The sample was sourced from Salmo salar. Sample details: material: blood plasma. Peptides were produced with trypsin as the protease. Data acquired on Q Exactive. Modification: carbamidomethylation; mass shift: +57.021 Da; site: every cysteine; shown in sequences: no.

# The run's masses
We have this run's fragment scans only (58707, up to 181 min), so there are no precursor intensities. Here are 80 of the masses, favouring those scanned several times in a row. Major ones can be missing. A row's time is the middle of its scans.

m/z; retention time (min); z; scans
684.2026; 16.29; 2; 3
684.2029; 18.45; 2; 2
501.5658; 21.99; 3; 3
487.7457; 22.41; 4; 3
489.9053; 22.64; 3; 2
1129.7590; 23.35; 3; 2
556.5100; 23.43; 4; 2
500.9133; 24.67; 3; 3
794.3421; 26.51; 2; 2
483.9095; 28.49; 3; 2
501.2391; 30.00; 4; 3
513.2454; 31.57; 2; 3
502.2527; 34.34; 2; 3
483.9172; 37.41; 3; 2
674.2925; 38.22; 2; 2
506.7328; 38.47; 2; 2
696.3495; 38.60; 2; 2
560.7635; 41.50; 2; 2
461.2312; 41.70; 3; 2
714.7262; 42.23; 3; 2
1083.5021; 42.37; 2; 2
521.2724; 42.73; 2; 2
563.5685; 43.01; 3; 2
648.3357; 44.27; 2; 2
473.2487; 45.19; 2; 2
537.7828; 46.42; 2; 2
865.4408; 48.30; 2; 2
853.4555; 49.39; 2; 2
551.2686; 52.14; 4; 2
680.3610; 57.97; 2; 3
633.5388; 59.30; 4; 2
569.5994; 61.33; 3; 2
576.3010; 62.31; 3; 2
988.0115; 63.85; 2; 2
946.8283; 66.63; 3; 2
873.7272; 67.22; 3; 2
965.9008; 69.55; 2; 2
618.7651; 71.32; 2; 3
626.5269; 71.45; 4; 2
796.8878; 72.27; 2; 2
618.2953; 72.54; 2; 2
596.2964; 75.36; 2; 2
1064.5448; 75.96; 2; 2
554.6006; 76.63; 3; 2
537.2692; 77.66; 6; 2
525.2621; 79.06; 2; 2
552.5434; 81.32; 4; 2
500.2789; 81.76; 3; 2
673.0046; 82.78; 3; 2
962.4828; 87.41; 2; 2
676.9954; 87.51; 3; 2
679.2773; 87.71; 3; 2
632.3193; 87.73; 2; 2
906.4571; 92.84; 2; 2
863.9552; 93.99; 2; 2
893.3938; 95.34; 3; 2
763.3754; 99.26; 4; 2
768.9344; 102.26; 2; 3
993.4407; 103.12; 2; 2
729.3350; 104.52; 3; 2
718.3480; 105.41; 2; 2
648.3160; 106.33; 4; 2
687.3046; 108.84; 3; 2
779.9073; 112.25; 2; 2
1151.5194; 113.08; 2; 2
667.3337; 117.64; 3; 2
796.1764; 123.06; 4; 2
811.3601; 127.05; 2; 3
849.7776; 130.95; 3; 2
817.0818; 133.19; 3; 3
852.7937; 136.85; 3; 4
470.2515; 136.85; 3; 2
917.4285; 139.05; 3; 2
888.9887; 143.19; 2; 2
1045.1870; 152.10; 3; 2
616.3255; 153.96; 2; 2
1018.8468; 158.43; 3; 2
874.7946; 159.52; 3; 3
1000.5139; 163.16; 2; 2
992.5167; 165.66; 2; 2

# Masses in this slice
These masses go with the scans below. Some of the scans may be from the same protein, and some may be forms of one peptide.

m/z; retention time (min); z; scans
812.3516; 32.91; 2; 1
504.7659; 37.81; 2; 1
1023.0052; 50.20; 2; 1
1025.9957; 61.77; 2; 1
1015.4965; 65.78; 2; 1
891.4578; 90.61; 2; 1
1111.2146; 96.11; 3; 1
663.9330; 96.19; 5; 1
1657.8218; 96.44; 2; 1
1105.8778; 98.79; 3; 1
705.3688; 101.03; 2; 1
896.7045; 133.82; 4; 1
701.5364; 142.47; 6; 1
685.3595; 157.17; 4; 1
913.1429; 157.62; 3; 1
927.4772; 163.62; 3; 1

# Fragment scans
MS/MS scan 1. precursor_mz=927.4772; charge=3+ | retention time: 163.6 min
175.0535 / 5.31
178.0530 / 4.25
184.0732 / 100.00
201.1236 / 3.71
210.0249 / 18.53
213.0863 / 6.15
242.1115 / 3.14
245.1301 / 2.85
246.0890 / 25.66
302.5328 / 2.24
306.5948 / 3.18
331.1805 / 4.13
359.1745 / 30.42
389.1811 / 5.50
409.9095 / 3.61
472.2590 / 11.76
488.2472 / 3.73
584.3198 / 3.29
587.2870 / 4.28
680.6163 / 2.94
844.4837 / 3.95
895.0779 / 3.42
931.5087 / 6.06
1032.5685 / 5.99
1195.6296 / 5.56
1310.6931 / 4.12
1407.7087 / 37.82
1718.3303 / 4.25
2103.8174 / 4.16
Assigned peaks:
844.4837,y(7)
1032.5685,y(9)
1195.6296,y(10)
1407.7087,y(12)
175.0535,b(1)
246.0890,b(2)
359.1745,b(3)
472.2590,b(4)
587.2870,b(5)
331.1805,a(3)
201.1236,int SL
213.0863,int PD
242.1115,int PSG
389.1811,int PSGF
488.2472,int PSGFV
Likeliest peptide: [Carbamyl]-MAILDVSLPSGFVPDYTSLNELLSR, probability 40%
Protein: Complement C3 (LOC106569365, A0A1S3LZ12), if the peptide is right

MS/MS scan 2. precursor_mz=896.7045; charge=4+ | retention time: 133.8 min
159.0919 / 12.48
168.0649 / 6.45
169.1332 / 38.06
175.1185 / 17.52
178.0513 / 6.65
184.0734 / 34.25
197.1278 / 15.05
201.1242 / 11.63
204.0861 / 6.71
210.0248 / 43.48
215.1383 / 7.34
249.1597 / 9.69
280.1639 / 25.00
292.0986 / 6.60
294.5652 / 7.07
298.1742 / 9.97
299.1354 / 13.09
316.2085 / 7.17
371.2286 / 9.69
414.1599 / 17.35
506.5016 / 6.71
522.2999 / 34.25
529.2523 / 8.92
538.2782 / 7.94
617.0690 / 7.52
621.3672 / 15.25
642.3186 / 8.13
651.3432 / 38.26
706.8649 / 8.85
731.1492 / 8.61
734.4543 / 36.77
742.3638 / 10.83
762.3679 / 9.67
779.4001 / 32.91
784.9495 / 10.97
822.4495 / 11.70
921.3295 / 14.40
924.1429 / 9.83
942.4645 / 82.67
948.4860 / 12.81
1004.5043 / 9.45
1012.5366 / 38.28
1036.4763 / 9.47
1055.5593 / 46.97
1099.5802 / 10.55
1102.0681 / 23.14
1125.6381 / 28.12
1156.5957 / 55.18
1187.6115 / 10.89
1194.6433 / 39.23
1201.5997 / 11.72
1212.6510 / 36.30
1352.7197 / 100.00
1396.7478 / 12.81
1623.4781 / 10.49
Assigned peaks:
175.1185,y(1)
522.2999,y(4)
651.3432,y(5)
779.4001,y(6)
942.4645,y(7)
1055.5593,y(8)
1156.5957,y(9)
1352.7197,y(11)
371.2286,b(4)
621.3672,b(6)
734.4543,b(7)
1012.5366,b(9)
1125.6381,b(10)
1212.6510,b(11)
1396.7478,b(13)
762.3679,y(6)-NH3
1194.6433,b(11)-H2O
169.1332,int VP-CO
197.1278,int VP
201.1242,int SL
215.1383,int TL
280.1639,int LSP-H2O
298.1742,int LSP
299.1354,int SPN
414.1599,int PNSD
Likeliest peptide: GSLIIHIYDLSPSPNSDYCVPVTLYQEFTVR, probability 99%
Protein: Complement C3 (LOC106569365, A0A1S3LZ12)

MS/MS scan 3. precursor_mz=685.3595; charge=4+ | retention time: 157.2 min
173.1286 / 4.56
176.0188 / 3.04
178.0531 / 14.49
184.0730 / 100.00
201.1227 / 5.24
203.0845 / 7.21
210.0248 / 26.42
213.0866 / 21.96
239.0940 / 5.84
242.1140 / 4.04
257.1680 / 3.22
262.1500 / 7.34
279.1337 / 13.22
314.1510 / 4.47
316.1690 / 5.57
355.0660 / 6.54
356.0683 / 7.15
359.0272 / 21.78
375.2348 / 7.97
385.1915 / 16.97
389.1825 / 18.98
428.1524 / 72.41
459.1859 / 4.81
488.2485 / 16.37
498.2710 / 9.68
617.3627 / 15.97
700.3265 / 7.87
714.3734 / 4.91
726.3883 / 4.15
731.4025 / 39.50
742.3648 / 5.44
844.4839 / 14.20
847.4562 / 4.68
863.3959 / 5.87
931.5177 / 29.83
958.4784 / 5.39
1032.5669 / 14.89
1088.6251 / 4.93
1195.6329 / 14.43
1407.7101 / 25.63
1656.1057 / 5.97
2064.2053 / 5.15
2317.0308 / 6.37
Assigned peaks:
262.1500,y(2)
375.2348,y(3)
617.3627,y(5)
731.4025,y(6)
844.4839,y(7)
931.5177,y(8)
1032.5669,y(9)
1195.6329,y(10)
1407.7101,y(12)
203.0845,b(2)
316.1690,b(3)
714.3734,y(6)-NH3
242.1140,int PSG
389.1825,int PSGF
488.2485,int PSGFV
Likeliest peptide: MAILDVSLPSGFVPDYTSLNELLSR via the M+1 peak, probability 90%
Protein: Complement C3 (LOC106569365, A0A1S3LZ12)

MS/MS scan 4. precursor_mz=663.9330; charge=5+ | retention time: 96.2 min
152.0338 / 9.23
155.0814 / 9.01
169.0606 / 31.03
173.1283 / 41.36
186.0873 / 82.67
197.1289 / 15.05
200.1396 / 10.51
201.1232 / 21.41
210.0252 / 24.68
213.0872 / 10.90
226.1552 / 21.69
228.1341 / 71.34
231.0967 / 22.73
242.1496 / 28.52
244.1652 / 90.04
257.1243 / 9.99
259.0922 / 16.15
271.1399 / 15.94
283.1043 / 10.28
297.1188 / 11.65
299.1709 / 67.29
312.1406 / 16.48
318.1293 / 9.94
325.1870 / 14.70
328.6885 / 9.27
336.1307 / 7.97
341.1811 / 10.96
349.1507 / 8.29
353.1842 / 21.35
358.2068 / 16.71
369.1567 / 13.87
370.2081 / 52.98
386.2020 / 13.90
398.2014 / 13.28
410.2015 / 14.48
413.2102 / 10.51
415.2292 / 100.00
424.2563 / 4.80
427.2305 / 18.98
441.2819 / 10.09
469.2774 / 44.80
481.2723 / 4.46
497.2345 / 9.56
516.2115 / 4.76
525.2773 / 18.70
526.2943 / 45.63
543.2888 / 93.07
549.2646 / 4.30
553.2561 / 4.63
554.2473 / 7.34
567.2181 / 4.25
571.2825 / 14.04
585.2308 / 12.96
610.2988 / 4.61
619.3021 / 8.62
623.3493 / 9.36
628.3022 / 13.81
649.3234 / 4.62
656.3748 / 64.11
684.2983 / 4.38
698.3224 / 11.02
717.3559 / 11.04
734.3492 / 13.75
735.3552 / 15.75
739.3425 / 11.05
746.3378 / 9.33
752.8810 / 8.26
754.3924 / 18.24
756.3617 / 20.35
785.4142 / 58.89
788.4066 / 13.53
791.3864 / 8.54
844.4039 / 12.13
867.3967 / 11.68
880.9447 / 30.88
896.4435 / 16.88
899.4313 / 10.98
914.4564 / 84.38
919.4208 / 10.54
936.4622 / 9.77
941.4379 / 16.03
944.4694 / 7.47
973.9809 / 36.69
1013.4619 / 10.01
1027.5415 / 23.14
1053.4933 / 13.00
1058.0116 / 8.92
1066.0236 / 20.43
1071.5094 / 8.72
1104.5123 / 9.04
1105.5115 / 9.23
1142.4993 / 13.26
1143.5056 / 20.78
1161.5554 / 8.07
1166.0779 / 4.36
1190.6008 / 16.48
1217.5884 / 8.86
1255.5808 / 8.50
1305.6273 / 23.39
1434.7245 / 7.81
Assigned peaks:
244.1652,y(2)
358.2068,y(3)
415.2292,y(4)
543.2888,y(5)
656.3748,y(6)
328.6885,y(6)++
785.4142,y(7)
914.4564,y(8)
1027.5415,y(9)
1190.6008,y(10)
1305.6273,y(11)
717.3559,y(12)++
752.8810,y(13)++
788.4066,y(14)++
880.9447,y(16)++
649.3234,y(18)+++
1066.0236,y(20)++
1166.0779,y(22)++
228.1341,b(2)
299.1709,b(3)
370.2081,b(4)
469.2774,b(5)
526.2943,b(6)
623.3493,b(7)
754.3924,b(8)
1071.5094,b(11)
226.1552,y(2)-H2O
341.1811,y(3)-NH3
398.2014,y(4)-NH3
896.4435,y(8)-H2O
936.4622,y(17)-NH3++
353.1842,b(4)-NH3
1053.4933,b(11)-H2O
200.1396,a(2)
441.2819,a(5)
155.0814,int GP
173.1283,int SL-CO
186.0873,int GQ
201.1232,int SL
213.0872,int TE-H2O
231.0967,int TE
242.1496,int LQ
257.1243,int GQA
259.0922,int EE
271.1399,int QAA
318.1293,int TES
325.1870,int AVGP
386.2020,int SLGQ
413.2102,int LQGN
Likeliest peptide: VQAAVGPMTESLGQGQGQAAKDYIEELQGNPK via the M+1 peak, probability 90%
Protein: Apolipoprotein A-II (LOC106605687, A0A1S3RYP1)

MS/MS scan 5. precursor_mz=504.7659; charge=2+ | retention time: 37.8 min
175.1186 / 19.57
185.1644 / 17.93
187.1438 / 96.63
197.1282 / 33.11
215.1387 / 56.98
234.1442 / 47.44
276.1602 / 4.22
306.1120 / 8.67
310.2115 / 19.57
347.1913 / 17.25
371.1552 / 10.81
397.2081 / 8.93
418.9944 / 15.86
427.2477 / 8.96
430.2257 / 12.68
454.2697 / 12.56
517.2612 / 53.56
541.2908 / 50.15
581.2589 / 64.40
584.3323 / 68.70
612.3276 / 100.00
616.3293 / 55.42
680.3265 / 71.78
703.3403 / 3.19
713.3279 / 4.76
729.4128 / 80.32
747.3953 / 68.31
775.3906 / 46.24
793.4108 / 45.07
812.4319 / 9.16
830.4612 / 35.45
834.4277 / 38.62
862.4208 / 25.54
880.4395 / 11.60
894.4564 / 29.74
Assigned peaks:
234.1442,y(2)
397.2081,y(3)
713.3279,y(6)
427.2477,b(3)
541.2908,b(4)
612.3276,b(5)
775.3906,b(6)
862.4208,b(7)
584.3323,a(5)
747.3953,a(6)
834.4277,a(7)
Likeliest peptide: [Delta:H(2)C(2)]-RLMNAYSK, probability 80%
Protein: Apolipoprotein A-II (LOC106605687, A0A1S3RYP1), if the peptide is right

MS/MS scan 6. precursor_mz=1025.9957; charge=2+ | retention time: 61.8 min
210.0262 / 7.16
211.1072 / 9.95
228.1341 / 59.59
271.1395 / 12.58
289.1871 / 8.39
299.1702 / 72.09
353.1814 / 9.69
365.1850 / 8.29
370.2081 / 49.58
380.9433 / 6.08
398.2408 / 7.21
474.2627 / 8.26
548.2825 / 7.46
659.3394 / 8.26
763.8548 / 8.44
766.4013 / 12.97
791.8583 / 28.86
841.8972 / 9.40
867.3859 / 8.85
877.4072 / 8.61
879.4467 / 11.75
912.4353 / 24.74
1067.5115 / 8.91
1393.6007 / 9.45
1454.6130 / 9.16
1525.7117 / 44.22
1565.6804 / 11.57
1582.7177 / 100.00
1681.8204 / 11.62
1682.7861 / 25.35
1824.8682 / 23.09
Assigned peaks:
289.1871,y(3)
474.2627,y(5)
659.3394,y(7)
867.3859,y(9)
1067.5115,y(11)
1525.7117,y(15)
1582.7177,y(16)
791.8583,y(16)++
912.4353,y(19)++
228.1341,b(2)
299.1702,b(3)
370.2081,b(4)
1565.6804,y(16)-NH3
211.1072,b(2)-NH3
353.1814,b(4)-NH3
271.1395,int QAA
Likeliest peptide: VQAAVGPMTESLGEGQGQAAK and a sodium ion in place of a proton (+21.982 Da), position not fixed by the fragments, probability 90%
Protein: Apolipoprotein A-II (LOC106605687, A0A1S3RYP1) (or a close relative)

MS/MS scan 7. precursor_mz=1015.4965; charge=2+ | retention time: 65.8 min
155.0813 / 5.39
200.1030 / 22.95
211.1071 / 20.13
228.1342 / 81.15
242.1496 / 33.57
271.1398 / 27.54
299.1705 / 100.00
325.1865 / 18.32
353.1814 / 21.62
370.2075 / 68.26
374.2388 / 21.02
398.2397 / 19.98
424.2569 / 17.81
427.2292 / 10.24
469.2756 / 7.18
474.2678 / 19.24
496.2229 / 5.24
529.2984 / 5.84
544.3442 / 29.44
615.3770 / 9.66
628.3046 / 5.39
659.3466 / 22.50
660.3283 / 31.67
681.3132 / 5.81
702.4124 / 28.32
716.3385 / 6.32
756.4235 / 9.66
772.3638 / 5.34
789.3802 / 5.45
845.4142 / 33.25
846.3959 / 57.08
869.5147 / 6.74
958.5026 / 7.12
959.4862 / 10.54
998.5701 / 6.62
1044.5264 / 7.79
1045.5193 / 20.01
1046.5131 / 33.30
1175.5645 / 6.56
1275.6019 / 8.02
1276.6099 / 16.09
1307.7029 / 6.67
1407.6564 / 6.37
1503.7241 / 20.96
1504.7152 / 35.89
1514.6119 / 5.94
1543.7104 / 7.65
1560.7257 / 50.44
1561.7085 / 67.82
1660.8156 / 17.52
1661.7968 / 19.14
Compared with scan 6, the neutral mass is about 21.00 Da lighter. The peaks in common include that scan's b(2), b(3), b(4) and y(5). Shifted by that mass: that scan's y(9) to 846.3959, y(11) to 1046.5131, y(15) to 1504.7152, y(16) to 1561.7085.
Assigned peaks:
474.2678,y(5)
660.3283,y(7)
789.3802,y(8)
846.3959,y(9)
959.4862,y(10)
1046.5131,y(11)
1175.5645,y(12)
1276.6099,y(13)
1407.6564,y(14)
1504.7152,y(15)
1561.7085,y(16)
1660.8156,y(17)
228.1342,b(2)
299.1705,b(3)
370.2075,b(4)
469.2756,b(5)
1543.7104,y(16)-H2O
772.3638,y(16)-H2O++
211.1071,b(2)-NH3
353.1814,b(4)-NH3
155.0813,int GP
200.1030,int QA
242.1496,int AAV
271.1398,int QAA
325.1865,int AVGP
Likeliest peptide: VQAAVGPMTESLGEGQ[Deamidated]GQAAK, probability 90%
Protein: Apolipoprotein A-II (LOC106605687, A0A1S3RYP1) (or a close relative)

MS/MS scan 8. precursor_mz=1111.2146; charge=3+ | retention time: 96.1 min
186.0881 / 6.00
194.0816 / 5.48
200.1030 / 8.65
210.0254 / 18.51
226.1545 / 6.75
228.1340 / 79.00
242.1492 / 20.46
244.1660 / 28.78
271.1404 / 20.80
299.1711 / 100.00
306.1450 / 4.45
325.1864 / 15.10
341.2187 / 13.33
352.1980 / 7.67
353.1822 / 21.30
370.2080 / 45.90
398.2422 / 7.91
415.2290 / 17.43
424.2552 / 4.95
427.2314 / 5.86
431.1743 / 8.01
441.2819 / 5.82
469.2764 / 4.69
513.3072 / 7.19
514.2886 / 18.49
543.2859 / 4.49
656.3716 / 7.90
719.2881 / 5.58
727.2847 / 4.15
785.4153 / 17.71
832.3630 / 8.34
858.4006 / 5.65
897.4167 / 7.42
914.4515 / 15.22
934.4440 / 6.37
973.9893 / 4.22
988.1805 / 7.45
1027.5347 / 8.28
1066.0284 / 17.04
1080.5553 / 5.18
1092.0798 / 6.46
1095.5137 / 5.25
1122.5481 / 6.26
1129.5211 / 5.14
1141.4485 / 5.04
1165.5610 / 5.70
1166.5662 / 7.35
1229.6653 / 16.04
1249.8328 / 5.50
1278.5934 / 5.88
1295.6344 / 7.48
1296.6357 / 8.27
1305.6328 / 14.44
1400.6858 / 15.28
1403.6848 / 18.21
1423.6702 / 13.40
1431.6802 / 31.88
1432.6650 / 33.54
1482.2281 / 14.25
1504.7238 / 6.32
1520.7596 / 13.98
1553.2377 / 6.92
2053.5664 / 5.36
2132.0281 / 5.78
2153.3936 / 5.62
Assigned peaks:
244.1660,y(2)
415.2290,y(4)
543.2859,y(5)
656.3716,y(6)
785.4153,y(7)
914.4515,y(8)
1027.5347,y(9)
1305.6328,y(11)
1066.0284,y(20)++
1431.6802,y(27)++
228.1340,b(2)
299.1711,b(3)
370.2080,b(4)
469.2764,b(5)
226.1545,y(2)-H2O
352.1980,b(4)-H2O
353.1822,b(4)-NH3
441.2819,a(5)
186.0881,int GQ
200.1030,int QA
242.1492,int LQ
271.1404,int QAA
325.1864,int AVGP
Likeliest peptide: VQAAVGPM[Oxidation]TESLGQGQGQAAKDYIEELQGNPK via the M+1 peak, probability 75%; alternatively VQAAVGPM[Oxidation]TESLGEGQGQAAKDYIEELQGNPK, probability 15%
Protein: Apolipoprotein A-II (LOC106605687, A0A1S3RYP1), if the peptide is right

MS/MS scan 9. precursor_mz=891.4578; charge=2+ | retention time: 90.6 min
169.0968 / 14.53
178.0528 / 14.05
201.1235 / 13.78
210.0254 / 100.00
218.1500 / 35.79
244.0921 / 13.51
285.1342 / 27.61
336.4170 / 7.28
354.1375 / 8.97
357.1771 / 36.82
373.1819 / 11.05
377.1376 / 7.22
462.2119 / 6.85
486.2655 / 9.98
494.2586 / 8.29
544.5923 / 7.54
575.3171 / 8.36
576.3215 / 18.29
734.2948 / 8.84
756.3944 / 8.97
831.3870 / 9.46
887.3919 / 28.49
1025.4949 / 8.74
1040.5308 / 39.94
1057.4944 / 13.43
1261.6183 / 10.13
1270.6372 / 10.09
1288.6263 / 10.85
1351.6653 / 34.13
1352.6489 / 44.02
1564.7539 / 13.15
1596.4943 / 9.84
Assigned peaks:
218.1500,y(2)
494.2586,y(4)
373.1819,b(3)
486.2655,b(4)
1040.5308,b(9)
1564.7539,b(13)
201.1235,y(2)-NH3
1270.6372,b(11)-H2O
Likeliest peptide: SERIPQLTDFTFEAK, probability 90%
Protein: Complement C3 (LOC106569365, A0A1S3LZ12)

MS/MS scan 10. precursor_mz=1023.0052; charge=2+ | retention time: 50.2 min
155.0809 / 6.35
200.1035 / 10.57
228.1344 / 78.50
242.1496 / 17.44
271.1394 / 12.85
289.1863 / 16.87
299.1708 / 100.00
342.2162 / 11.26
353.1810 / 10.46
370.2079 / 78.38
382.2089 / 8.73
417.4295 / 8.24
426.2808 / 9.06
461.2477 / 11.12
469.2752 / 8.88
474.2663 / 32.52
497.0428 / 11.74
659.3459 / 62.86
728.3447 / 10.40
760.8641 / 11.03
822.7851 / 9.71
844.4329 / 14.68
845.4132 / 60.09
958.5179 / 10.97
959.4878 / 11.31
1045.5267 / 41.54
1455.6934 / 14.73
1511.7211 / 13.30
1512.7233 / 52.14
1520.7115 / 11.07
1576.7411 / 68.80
Compared with scan 6, the neutral mass is about 5.98 Da lighter. Shared peaks include scan 6's b(2), b(3), b(4), y(3), y(5) and y(7).
Assigned peaks:
289.1863,y(3)
474.2663,y(5)
659.3459,y(7)
845.4132,y(9)
1045.5267,y(11)
228.1344,b(2)
299.1708,b(3)
370.2079,b(4)
469.2752,b(5)
1512.7233,y(16)-CH4SO
353.1810,b(4)-NH3
155.0809,int GP
200.1035,int QA
242.1496,int AAV
271.1394,int QAA
Likeliest peptide: VQAAVGPM[Oxidation]TESLGEGQGQAAK, probability 90%
Protein: Apolipoprotein A-II (LOC106605687, A0A1S3RYP1) (or a close relative)

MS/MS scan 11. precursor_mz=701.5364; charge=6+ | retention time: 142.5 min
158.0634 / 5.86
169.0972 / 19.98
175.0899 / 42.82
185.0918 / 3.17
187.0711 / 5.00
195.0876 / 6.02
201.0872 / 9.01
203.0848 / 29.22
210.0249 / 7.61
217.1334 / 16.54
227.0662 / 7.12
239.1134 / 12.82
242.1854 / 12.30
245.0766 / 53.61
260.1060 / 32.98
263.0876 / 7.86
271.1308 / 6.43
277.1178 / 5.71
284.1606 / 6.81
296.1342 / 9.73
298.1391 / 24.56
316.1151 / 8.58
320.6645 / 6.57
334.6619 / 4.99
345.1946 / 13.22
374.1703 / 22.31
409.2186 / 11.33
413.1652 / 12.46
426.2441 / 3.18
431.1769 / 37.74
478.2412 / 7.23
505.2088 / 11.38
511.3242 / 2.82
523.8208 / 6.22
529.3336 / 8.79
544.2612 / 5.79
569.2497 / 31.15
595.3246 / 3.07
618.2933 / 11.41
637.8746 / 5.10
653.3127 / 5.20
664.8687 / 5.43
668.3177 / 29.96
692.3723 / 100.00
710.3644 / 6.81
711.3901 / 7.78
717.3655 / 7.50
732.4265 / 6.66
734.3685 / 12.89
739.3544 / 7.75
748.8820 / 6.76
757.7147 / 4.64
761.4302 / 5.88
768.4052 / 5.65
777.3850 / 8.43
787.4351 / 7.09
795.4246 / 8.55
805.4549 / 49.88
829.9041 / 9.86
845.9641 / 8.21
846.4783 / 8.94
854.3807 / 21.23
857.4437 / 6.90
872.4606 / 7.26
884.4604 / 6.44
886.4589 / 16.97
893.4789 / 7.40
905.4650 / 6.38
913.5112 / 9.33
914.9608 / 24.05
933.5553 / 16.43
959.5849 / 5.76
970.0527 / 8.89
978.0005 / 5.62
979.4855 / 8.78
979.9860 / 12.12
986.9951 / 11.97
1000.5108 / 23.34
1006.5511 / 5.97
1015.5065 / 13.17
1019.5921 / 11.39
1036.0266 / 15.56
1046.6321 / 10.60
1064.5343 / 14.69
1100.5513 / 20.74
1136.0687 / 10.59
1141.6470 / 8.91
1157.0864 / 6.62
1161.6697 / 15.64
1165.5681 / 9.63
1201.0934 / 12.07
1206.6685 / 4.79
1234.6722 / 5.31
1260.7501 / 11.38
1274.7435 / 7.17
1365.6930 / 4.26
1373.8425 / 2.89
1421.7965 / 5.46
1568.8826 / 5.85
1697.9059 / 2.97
Assigned peaks:
263.0876,y(2)
431.1769,y(4)
544.2612,y(5)
886.4589,y(8)
845.9641,y(15)++
203.0848,b(2)
260.1060,b(3)
905.4650,b(17)++
986.9951,b(18)++
734.3685,b(20)+++
1165.5681,b(21)++
777.3850,b(21)+++
1201.0934,b(22)++
245.0766,y(2)-H2O
316.1151,y(3)-H2O
413.1652,y(4)-H2O
175.0899,a(2)
298.1391,int PAE
Likeliest peptide: MAGLGLYGHYVRPHVGTYLDEAITSIKVYLDKVLPAED, probability 90%
Protein: a variant or close relative of Apolipoprotein A-II (LOC106605687, A0A1S3RYP1)

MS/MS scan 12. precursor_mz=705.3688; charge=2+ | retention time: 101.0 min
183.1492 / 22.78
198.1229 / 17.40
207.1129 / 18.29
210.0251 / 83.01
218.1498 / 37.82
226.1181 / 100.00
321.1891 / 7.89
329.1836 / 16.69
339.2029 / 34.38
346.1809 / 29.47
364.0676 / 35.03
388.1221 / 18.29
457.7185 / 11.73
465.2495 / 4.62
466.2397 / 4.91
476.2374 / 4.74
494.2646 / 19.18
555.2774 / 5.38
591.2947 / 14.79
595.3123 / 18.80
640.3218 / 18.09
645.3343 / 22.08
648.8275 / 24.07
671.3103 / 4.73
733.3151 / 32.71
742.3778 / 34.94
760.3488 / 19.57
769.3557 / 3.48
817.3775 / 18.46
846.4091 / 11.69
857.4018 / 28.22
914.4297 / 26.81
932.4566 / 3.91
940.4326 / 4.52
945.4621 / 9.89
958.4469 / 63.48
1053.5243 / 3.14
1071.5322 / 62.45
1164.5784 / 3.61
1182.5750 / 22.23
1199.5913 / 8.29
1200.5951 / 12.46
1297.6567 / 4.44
Assigned peaks:
218.1498,y(2)
494.2646,y(4)
595.3123,y(5)
742.3778,y(6)
857.4018,y(7)
958.4469,y(8)
1071.5322,y(9)
1199.5913,y(10)
648.8275,y(11)++
339.2029,b(3)
329.1836,y(3)-H2O
940.4326,y(8)-H2O
1053.5243,y(9)-H2O
1182.5750,y(10)-NH3
591.2947,y(10)-H2O++
640.3218,y(11)-NH3++
321.1891,b(3)-H2O
183.1492,a(2)
198.1229,int PQ-CO
226.1181,int PQ
555.2774,int PQLTD
Likeliest peptide: IPQLTDFTFEAK, probability 99%
Protein: Complement C3 (LOC106569365, A0A1S3LZ12)

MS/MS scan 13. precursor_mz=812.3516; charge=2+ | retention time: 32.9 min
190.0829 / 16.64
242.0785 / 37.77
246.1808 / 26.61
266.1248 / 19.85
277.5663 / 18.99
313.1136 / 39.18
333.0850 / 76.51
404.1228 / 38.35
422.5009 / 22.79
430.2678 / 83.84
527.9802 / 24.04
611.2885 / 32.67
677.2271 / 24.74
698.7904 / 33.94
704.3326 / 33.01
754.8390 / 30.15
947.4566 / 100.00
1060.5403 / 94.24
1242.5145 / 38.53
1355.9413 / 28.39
Assigned peaks:
246.1808,y(2)
430.2678,y(4)
704.3326,y(6)
947.4566,y(8)
1060.5403,y(9)
754.8390,y(13)++
333.0850,b(3)
404.1228,b(4)
677.2271,b(6)
Likeliest peptide: N[Deamidated]GCACIDKNCPSVK, probability 99%
Protein: Complement C3 (LOC106569365, A0A1S3LZ12)

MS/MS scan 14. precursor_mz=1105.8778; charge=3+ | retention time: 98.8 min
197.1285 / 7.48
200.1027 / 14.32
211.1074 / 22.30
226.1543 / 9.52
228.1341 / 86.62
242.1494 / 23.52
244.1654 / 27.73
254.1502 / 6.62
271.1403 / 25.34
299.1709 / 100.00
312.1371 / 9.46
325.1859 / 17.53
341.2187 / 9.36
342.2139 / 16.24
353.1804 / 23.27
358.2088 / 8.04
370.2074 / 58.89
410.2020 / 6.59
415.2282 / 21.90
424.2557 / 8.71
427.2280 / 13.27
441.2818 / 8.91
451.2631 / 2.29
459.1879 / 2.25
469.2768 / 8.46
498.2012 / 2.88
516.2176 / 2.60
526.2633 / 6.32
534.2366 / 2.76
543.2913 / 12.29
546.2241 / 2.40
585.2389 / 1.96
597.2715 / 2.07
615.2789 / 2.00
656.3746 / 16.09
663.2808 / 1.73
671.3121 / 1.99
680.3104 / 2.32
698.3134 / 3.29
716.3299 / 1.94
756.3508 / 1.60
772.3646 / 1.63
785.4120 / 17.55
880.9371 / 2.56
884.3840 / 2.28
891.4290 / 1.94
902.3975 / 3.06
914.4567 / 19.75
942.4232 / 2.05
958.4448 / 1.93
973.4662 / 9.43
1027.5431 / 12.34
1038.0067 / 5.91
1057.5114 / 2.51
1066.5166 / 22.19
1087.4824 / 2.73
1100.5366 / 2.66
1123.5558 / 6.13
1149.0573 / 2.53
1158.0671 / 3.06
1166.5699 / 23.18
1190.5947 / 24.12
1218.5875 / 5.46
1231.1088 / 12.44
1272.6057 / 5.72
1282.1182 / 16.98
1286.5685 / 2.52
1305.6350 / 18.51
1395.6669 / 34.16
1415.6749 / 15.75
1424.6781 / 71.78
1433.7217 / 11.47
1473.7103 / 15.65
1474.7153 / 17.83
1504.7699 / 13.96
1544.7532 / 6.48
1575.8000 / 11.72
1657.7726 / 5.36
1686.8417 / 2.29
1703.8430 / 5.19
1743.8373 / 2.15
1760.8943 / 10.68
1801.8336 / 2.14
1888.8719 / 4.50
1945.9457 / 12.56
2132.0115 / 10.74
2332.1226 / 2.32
Relative to scan 6, the neutral mass is about 1264.63 Da heavier. Recurring here: scan 6's b(2), b(3) and b(4). Shifted by that mass, divided by the ion's charge: scan 6's y(9) to 2132.0115 (y(20) here), y(11) to 2332.1226 (y(22) here), y(19)++ to 1544.7532 (y(30)++ here).
Assigned peaks:
244.1654,y(2)
358.2088,y(3)
415.2282,y(4)
543.2913,y(5)
656.3746,y(6)
785.4120,y(7)
914.4567,y(8)
1027.5431,y(9)
1190.5947,y(10)
1305.6350,y(11)
1433.7217,y(12)
1504.7699,y(13)
1575.8000,y(14)
1703.8430,y(15)
1760.8943,y(16)
880.9371,y(16)++
1945.9457,y(18)
973.4662,y(18)++
1038.0067,y(19)++
2132.0115,y(20)
1066.5166,y(20)++
2332.1226,y(22)
1166.5699,y(22)++
1231.1088,y(23)++
1395.6669,y(26)++
1473.7103,y(28)++
1544.7532,y(30)++
228.1341,b(2)
299.1709,b(3)
370.2074,b(4)
469.2768,b(5)
226.1543,y(2)-H2O
526.2633,y(5)-NH3
1686.8417,y(15)-NH3
1743.8373,y(16)-NH3
1057.5114,y(20)-H2O++
1158.0671,y(22)-NH3++
1272.6057,y(24)-H2O++
1415.6749,y(27)-NH3++
211.1074,b(2)-NH3
353.1804,b(4)-NH3
451.2631,b(5)-H2O
342.2139,a(4)
441.2818,a(5)
200.1027,int QA
242.1494,int LQ
254.1502,int VGP
271.1403,int QAA
325.1859,int AVGP
459.1879,int PMTE
546.2241,int PMTES
Likeliest peptide: VQAAVGPMTESLGEGQGQAAKDYIEELQGNPK, probability 99%
Protein: Apolipoprotein A-II (LOC106605687, A0A1S3RYP1) (or a close relative)

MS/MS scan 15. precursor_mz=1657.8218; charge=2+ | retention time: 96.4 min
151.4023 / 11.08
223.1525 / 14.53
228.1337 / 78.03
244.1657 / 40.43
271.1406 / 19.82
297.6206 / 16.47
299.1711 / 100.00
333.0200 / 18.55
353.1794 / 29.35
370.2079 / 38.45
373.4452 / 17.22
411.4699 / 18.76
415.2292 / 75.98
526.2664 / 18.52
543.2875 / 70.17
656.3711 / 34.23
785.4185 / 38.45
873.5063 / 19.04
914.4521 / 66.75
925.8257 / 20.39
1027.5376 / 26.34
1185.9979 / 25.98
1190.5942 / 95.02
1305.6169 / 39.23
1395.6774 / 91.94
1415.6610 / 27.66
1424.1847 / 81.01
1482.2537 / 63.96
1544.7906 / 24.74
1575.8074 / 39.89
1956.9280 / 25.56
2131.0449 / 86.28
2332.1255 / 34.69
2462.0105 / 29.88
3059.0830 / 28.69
Assigned peaks:
244.1657,y(2)
415.2292,y(4)
543.2875,y(5)
656.3711,y(6)
785.4185,y(7)
914.4521,y(8)
1027.5376,y(9)
1190.5942,y(10)
1305.6169,y(11)
1575.8074,y(14)
2131.0449,y(20)
228.1337,b(2)
299.1711,b(3)
370.2079,b(4)
526.2664,y(5)-NH3
353.1794,b(4)-NH3
271.1406,int QAA
Likeliest peptide: VQAAVGPMTESLGQGQGQAAKDYIEELQGNPK, probability 90%
Protein: Apolipoprotein A-II (LOC106605687, A0A1S3RYP1)

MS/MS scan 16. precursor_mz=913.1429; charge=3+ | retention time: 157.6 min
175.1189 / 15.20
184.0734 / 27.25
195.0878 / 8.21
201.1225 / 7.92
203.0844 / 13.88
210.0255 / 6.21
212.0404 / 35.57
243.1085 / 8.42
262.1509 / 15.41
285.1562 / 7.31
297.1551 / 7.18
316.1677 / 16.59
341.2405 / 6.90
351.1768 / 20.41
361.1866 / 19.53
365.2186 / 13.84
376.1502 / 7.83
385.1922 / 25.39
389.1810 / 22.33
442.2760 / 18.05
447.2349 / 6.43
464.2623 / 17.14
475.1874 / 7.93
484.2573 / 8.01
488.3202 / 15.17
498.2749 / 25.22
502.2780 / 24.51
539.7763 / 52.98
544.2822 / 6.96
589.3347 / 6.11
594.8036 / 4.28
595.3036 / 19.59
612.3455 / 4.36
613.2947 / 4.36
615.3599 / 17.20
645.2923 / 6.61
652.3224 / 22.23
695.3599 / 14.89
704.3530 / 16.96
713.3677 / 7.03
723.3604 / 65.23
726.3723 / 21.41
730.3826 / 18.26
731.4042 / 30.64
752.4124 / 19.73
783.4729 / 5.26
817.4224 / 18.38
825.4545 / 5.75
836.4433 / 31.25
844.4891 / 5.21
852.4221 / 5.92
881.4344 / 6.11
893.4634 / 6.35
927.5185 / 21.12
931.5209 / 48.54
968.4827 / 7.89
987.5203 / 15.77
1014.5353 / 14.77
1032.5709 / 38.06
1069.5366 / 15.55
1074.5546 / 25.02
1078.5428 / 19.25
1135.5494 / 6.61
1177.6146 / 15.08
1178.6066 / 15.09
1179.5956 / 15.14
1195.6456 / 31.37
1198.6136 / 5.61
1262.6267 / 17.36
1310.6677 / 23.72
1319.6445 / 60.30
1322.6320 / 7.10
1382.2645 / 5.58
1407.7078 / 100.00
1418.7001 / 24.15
Assigned peaks:
175.1189,y(1)
262.1509,y(2)
488.3202,y(4)
731.4042,y(6)
844.4891,y(7)
931.5209,y(8)
1032.5709,y(9)
1195.6456,y(10)
1310.6677,y(11)
1407.7078,y(12)
704.3530,y(12)++
203.0844,b(2)
316.1677,b(3)
544.2822,b(5)
730.3826,b(7)
1177.6146,y(10)-H2O
1178.6066,y(10)-NH3
695.3599,y(12)-H2O++
825.4545,b(8)-H2O
376.1502,int PDY
389.1810,int PSGF
Likeliest peptide: MAILDVSLPSGFVPDYTSLNELLSR, probability 99%
Protein: Complement C3 (LOC106569365, A0A1S3LZ12)

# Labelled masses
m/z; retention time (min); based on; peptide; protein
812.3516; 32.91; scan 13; N[Deamidated]GCACIDKNCPSVK; Complement C3 (A0A1S3LZ12)
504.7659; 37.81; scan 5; [Delta:H(2)C(2)]-RLMNAYSK (uncertain); Apolipoprotein A-II (A0A1S3RYP1), if the peptide is right
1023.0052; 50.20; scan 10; VQAAVGPM[Oxidation]TESLGEGQGQAAK; Apolipoprotein A-II (A0A1S3RYP1) (or a close relative)
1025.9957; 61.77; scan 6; VQAAVGPMTESLGEGQGQAAK, carrying a sodium ion in place of a proton (+21.982 Da) at an undetermined site; Apolipoprotein A-II (A0A1S3RYP1) (or a close relative)
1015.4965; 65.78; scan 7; VQAAVGPMTESLGEGQ[Deamidated]GQAAK; Apolipoprotein A-II (A0A1S3RYP1) (or a close relative)
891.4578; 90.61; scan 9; SERIPQLTDFTFEAK; Complement C3 (A0A1S3LZ12)
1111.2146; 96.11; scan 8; VQAAVGPM[Oxidation]TESLGQGQGQAAKDYIEELQGNPK via the M+1 peak (uncertain); Apolipoprotein A-II (A0A1S3RYP1), if the peptide is right
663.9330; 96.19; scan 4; VQAAVGPMTESLGQGQGQAAKDYIEELQGNPK via the M+1 peak; Apolipoprotein A-II (A0A1S3RYP1)
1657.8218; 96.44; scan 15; VQAAVGPMTESLGQGQGQAAKDYIEELQGNPK; Apolipoprotein A-II (A0A1S3RYP1)
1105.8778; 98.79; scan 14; VQAAVGPMTESLGEGQGQAAKDYIEELQGNPK; Apolipoprotein A-II (A0A1S3RYP1) (or a close relative)
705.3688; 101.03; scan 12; IPQLTDFTFEAK; Complement C3 (A0A1S3LZ12)
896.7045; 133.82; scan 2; GSLIIHIYDLSPSPNSDYCVPVTLYQEFTVR; Complement C3 (A0A1S3LZ12)
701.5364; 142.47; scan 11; MAGLGLYGHYVRPHVGTYLDEAITSIKVYLDKVLPAED; a variant or close relative of Apolipoprotein A-II (A0A1S3RYP1)
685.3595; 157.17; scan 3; MAILDVSLPSGFVPDYTSLNELLSR via the M+1 peak; Complement C3 (A0A1S3LZ12)
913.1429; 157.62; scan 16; MAILDVSLPSGFVPDYTSLNELLSR; Complement C3 (A0A1S3LZ12)
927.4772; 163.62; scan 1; [Carbamyl]-MAILDVSLPSGFVPDYTSLNELLSR (only a guess); Complement C3 (A0A1S3LZ12), if the peptide is right

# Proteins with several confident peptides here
- Scans 2, 3, 9, 12, 13 and 16: 5 peptides of Complement C3 (LOC106569365, A0A1S3LZ12). These scans cover residues 1308-1322, 1387-1411, 1429-1459 and 1498-1511 of its 1642 residues. Scan 1 may belong here too.
- Scans 4, 6, 7, 10, 11, 14 and 15: 4 peptides of Apolipoprotein A-II (LOC106605687, A0A1S3RYP1) or of its close relatives. Scans 5 and 8 may belong here too.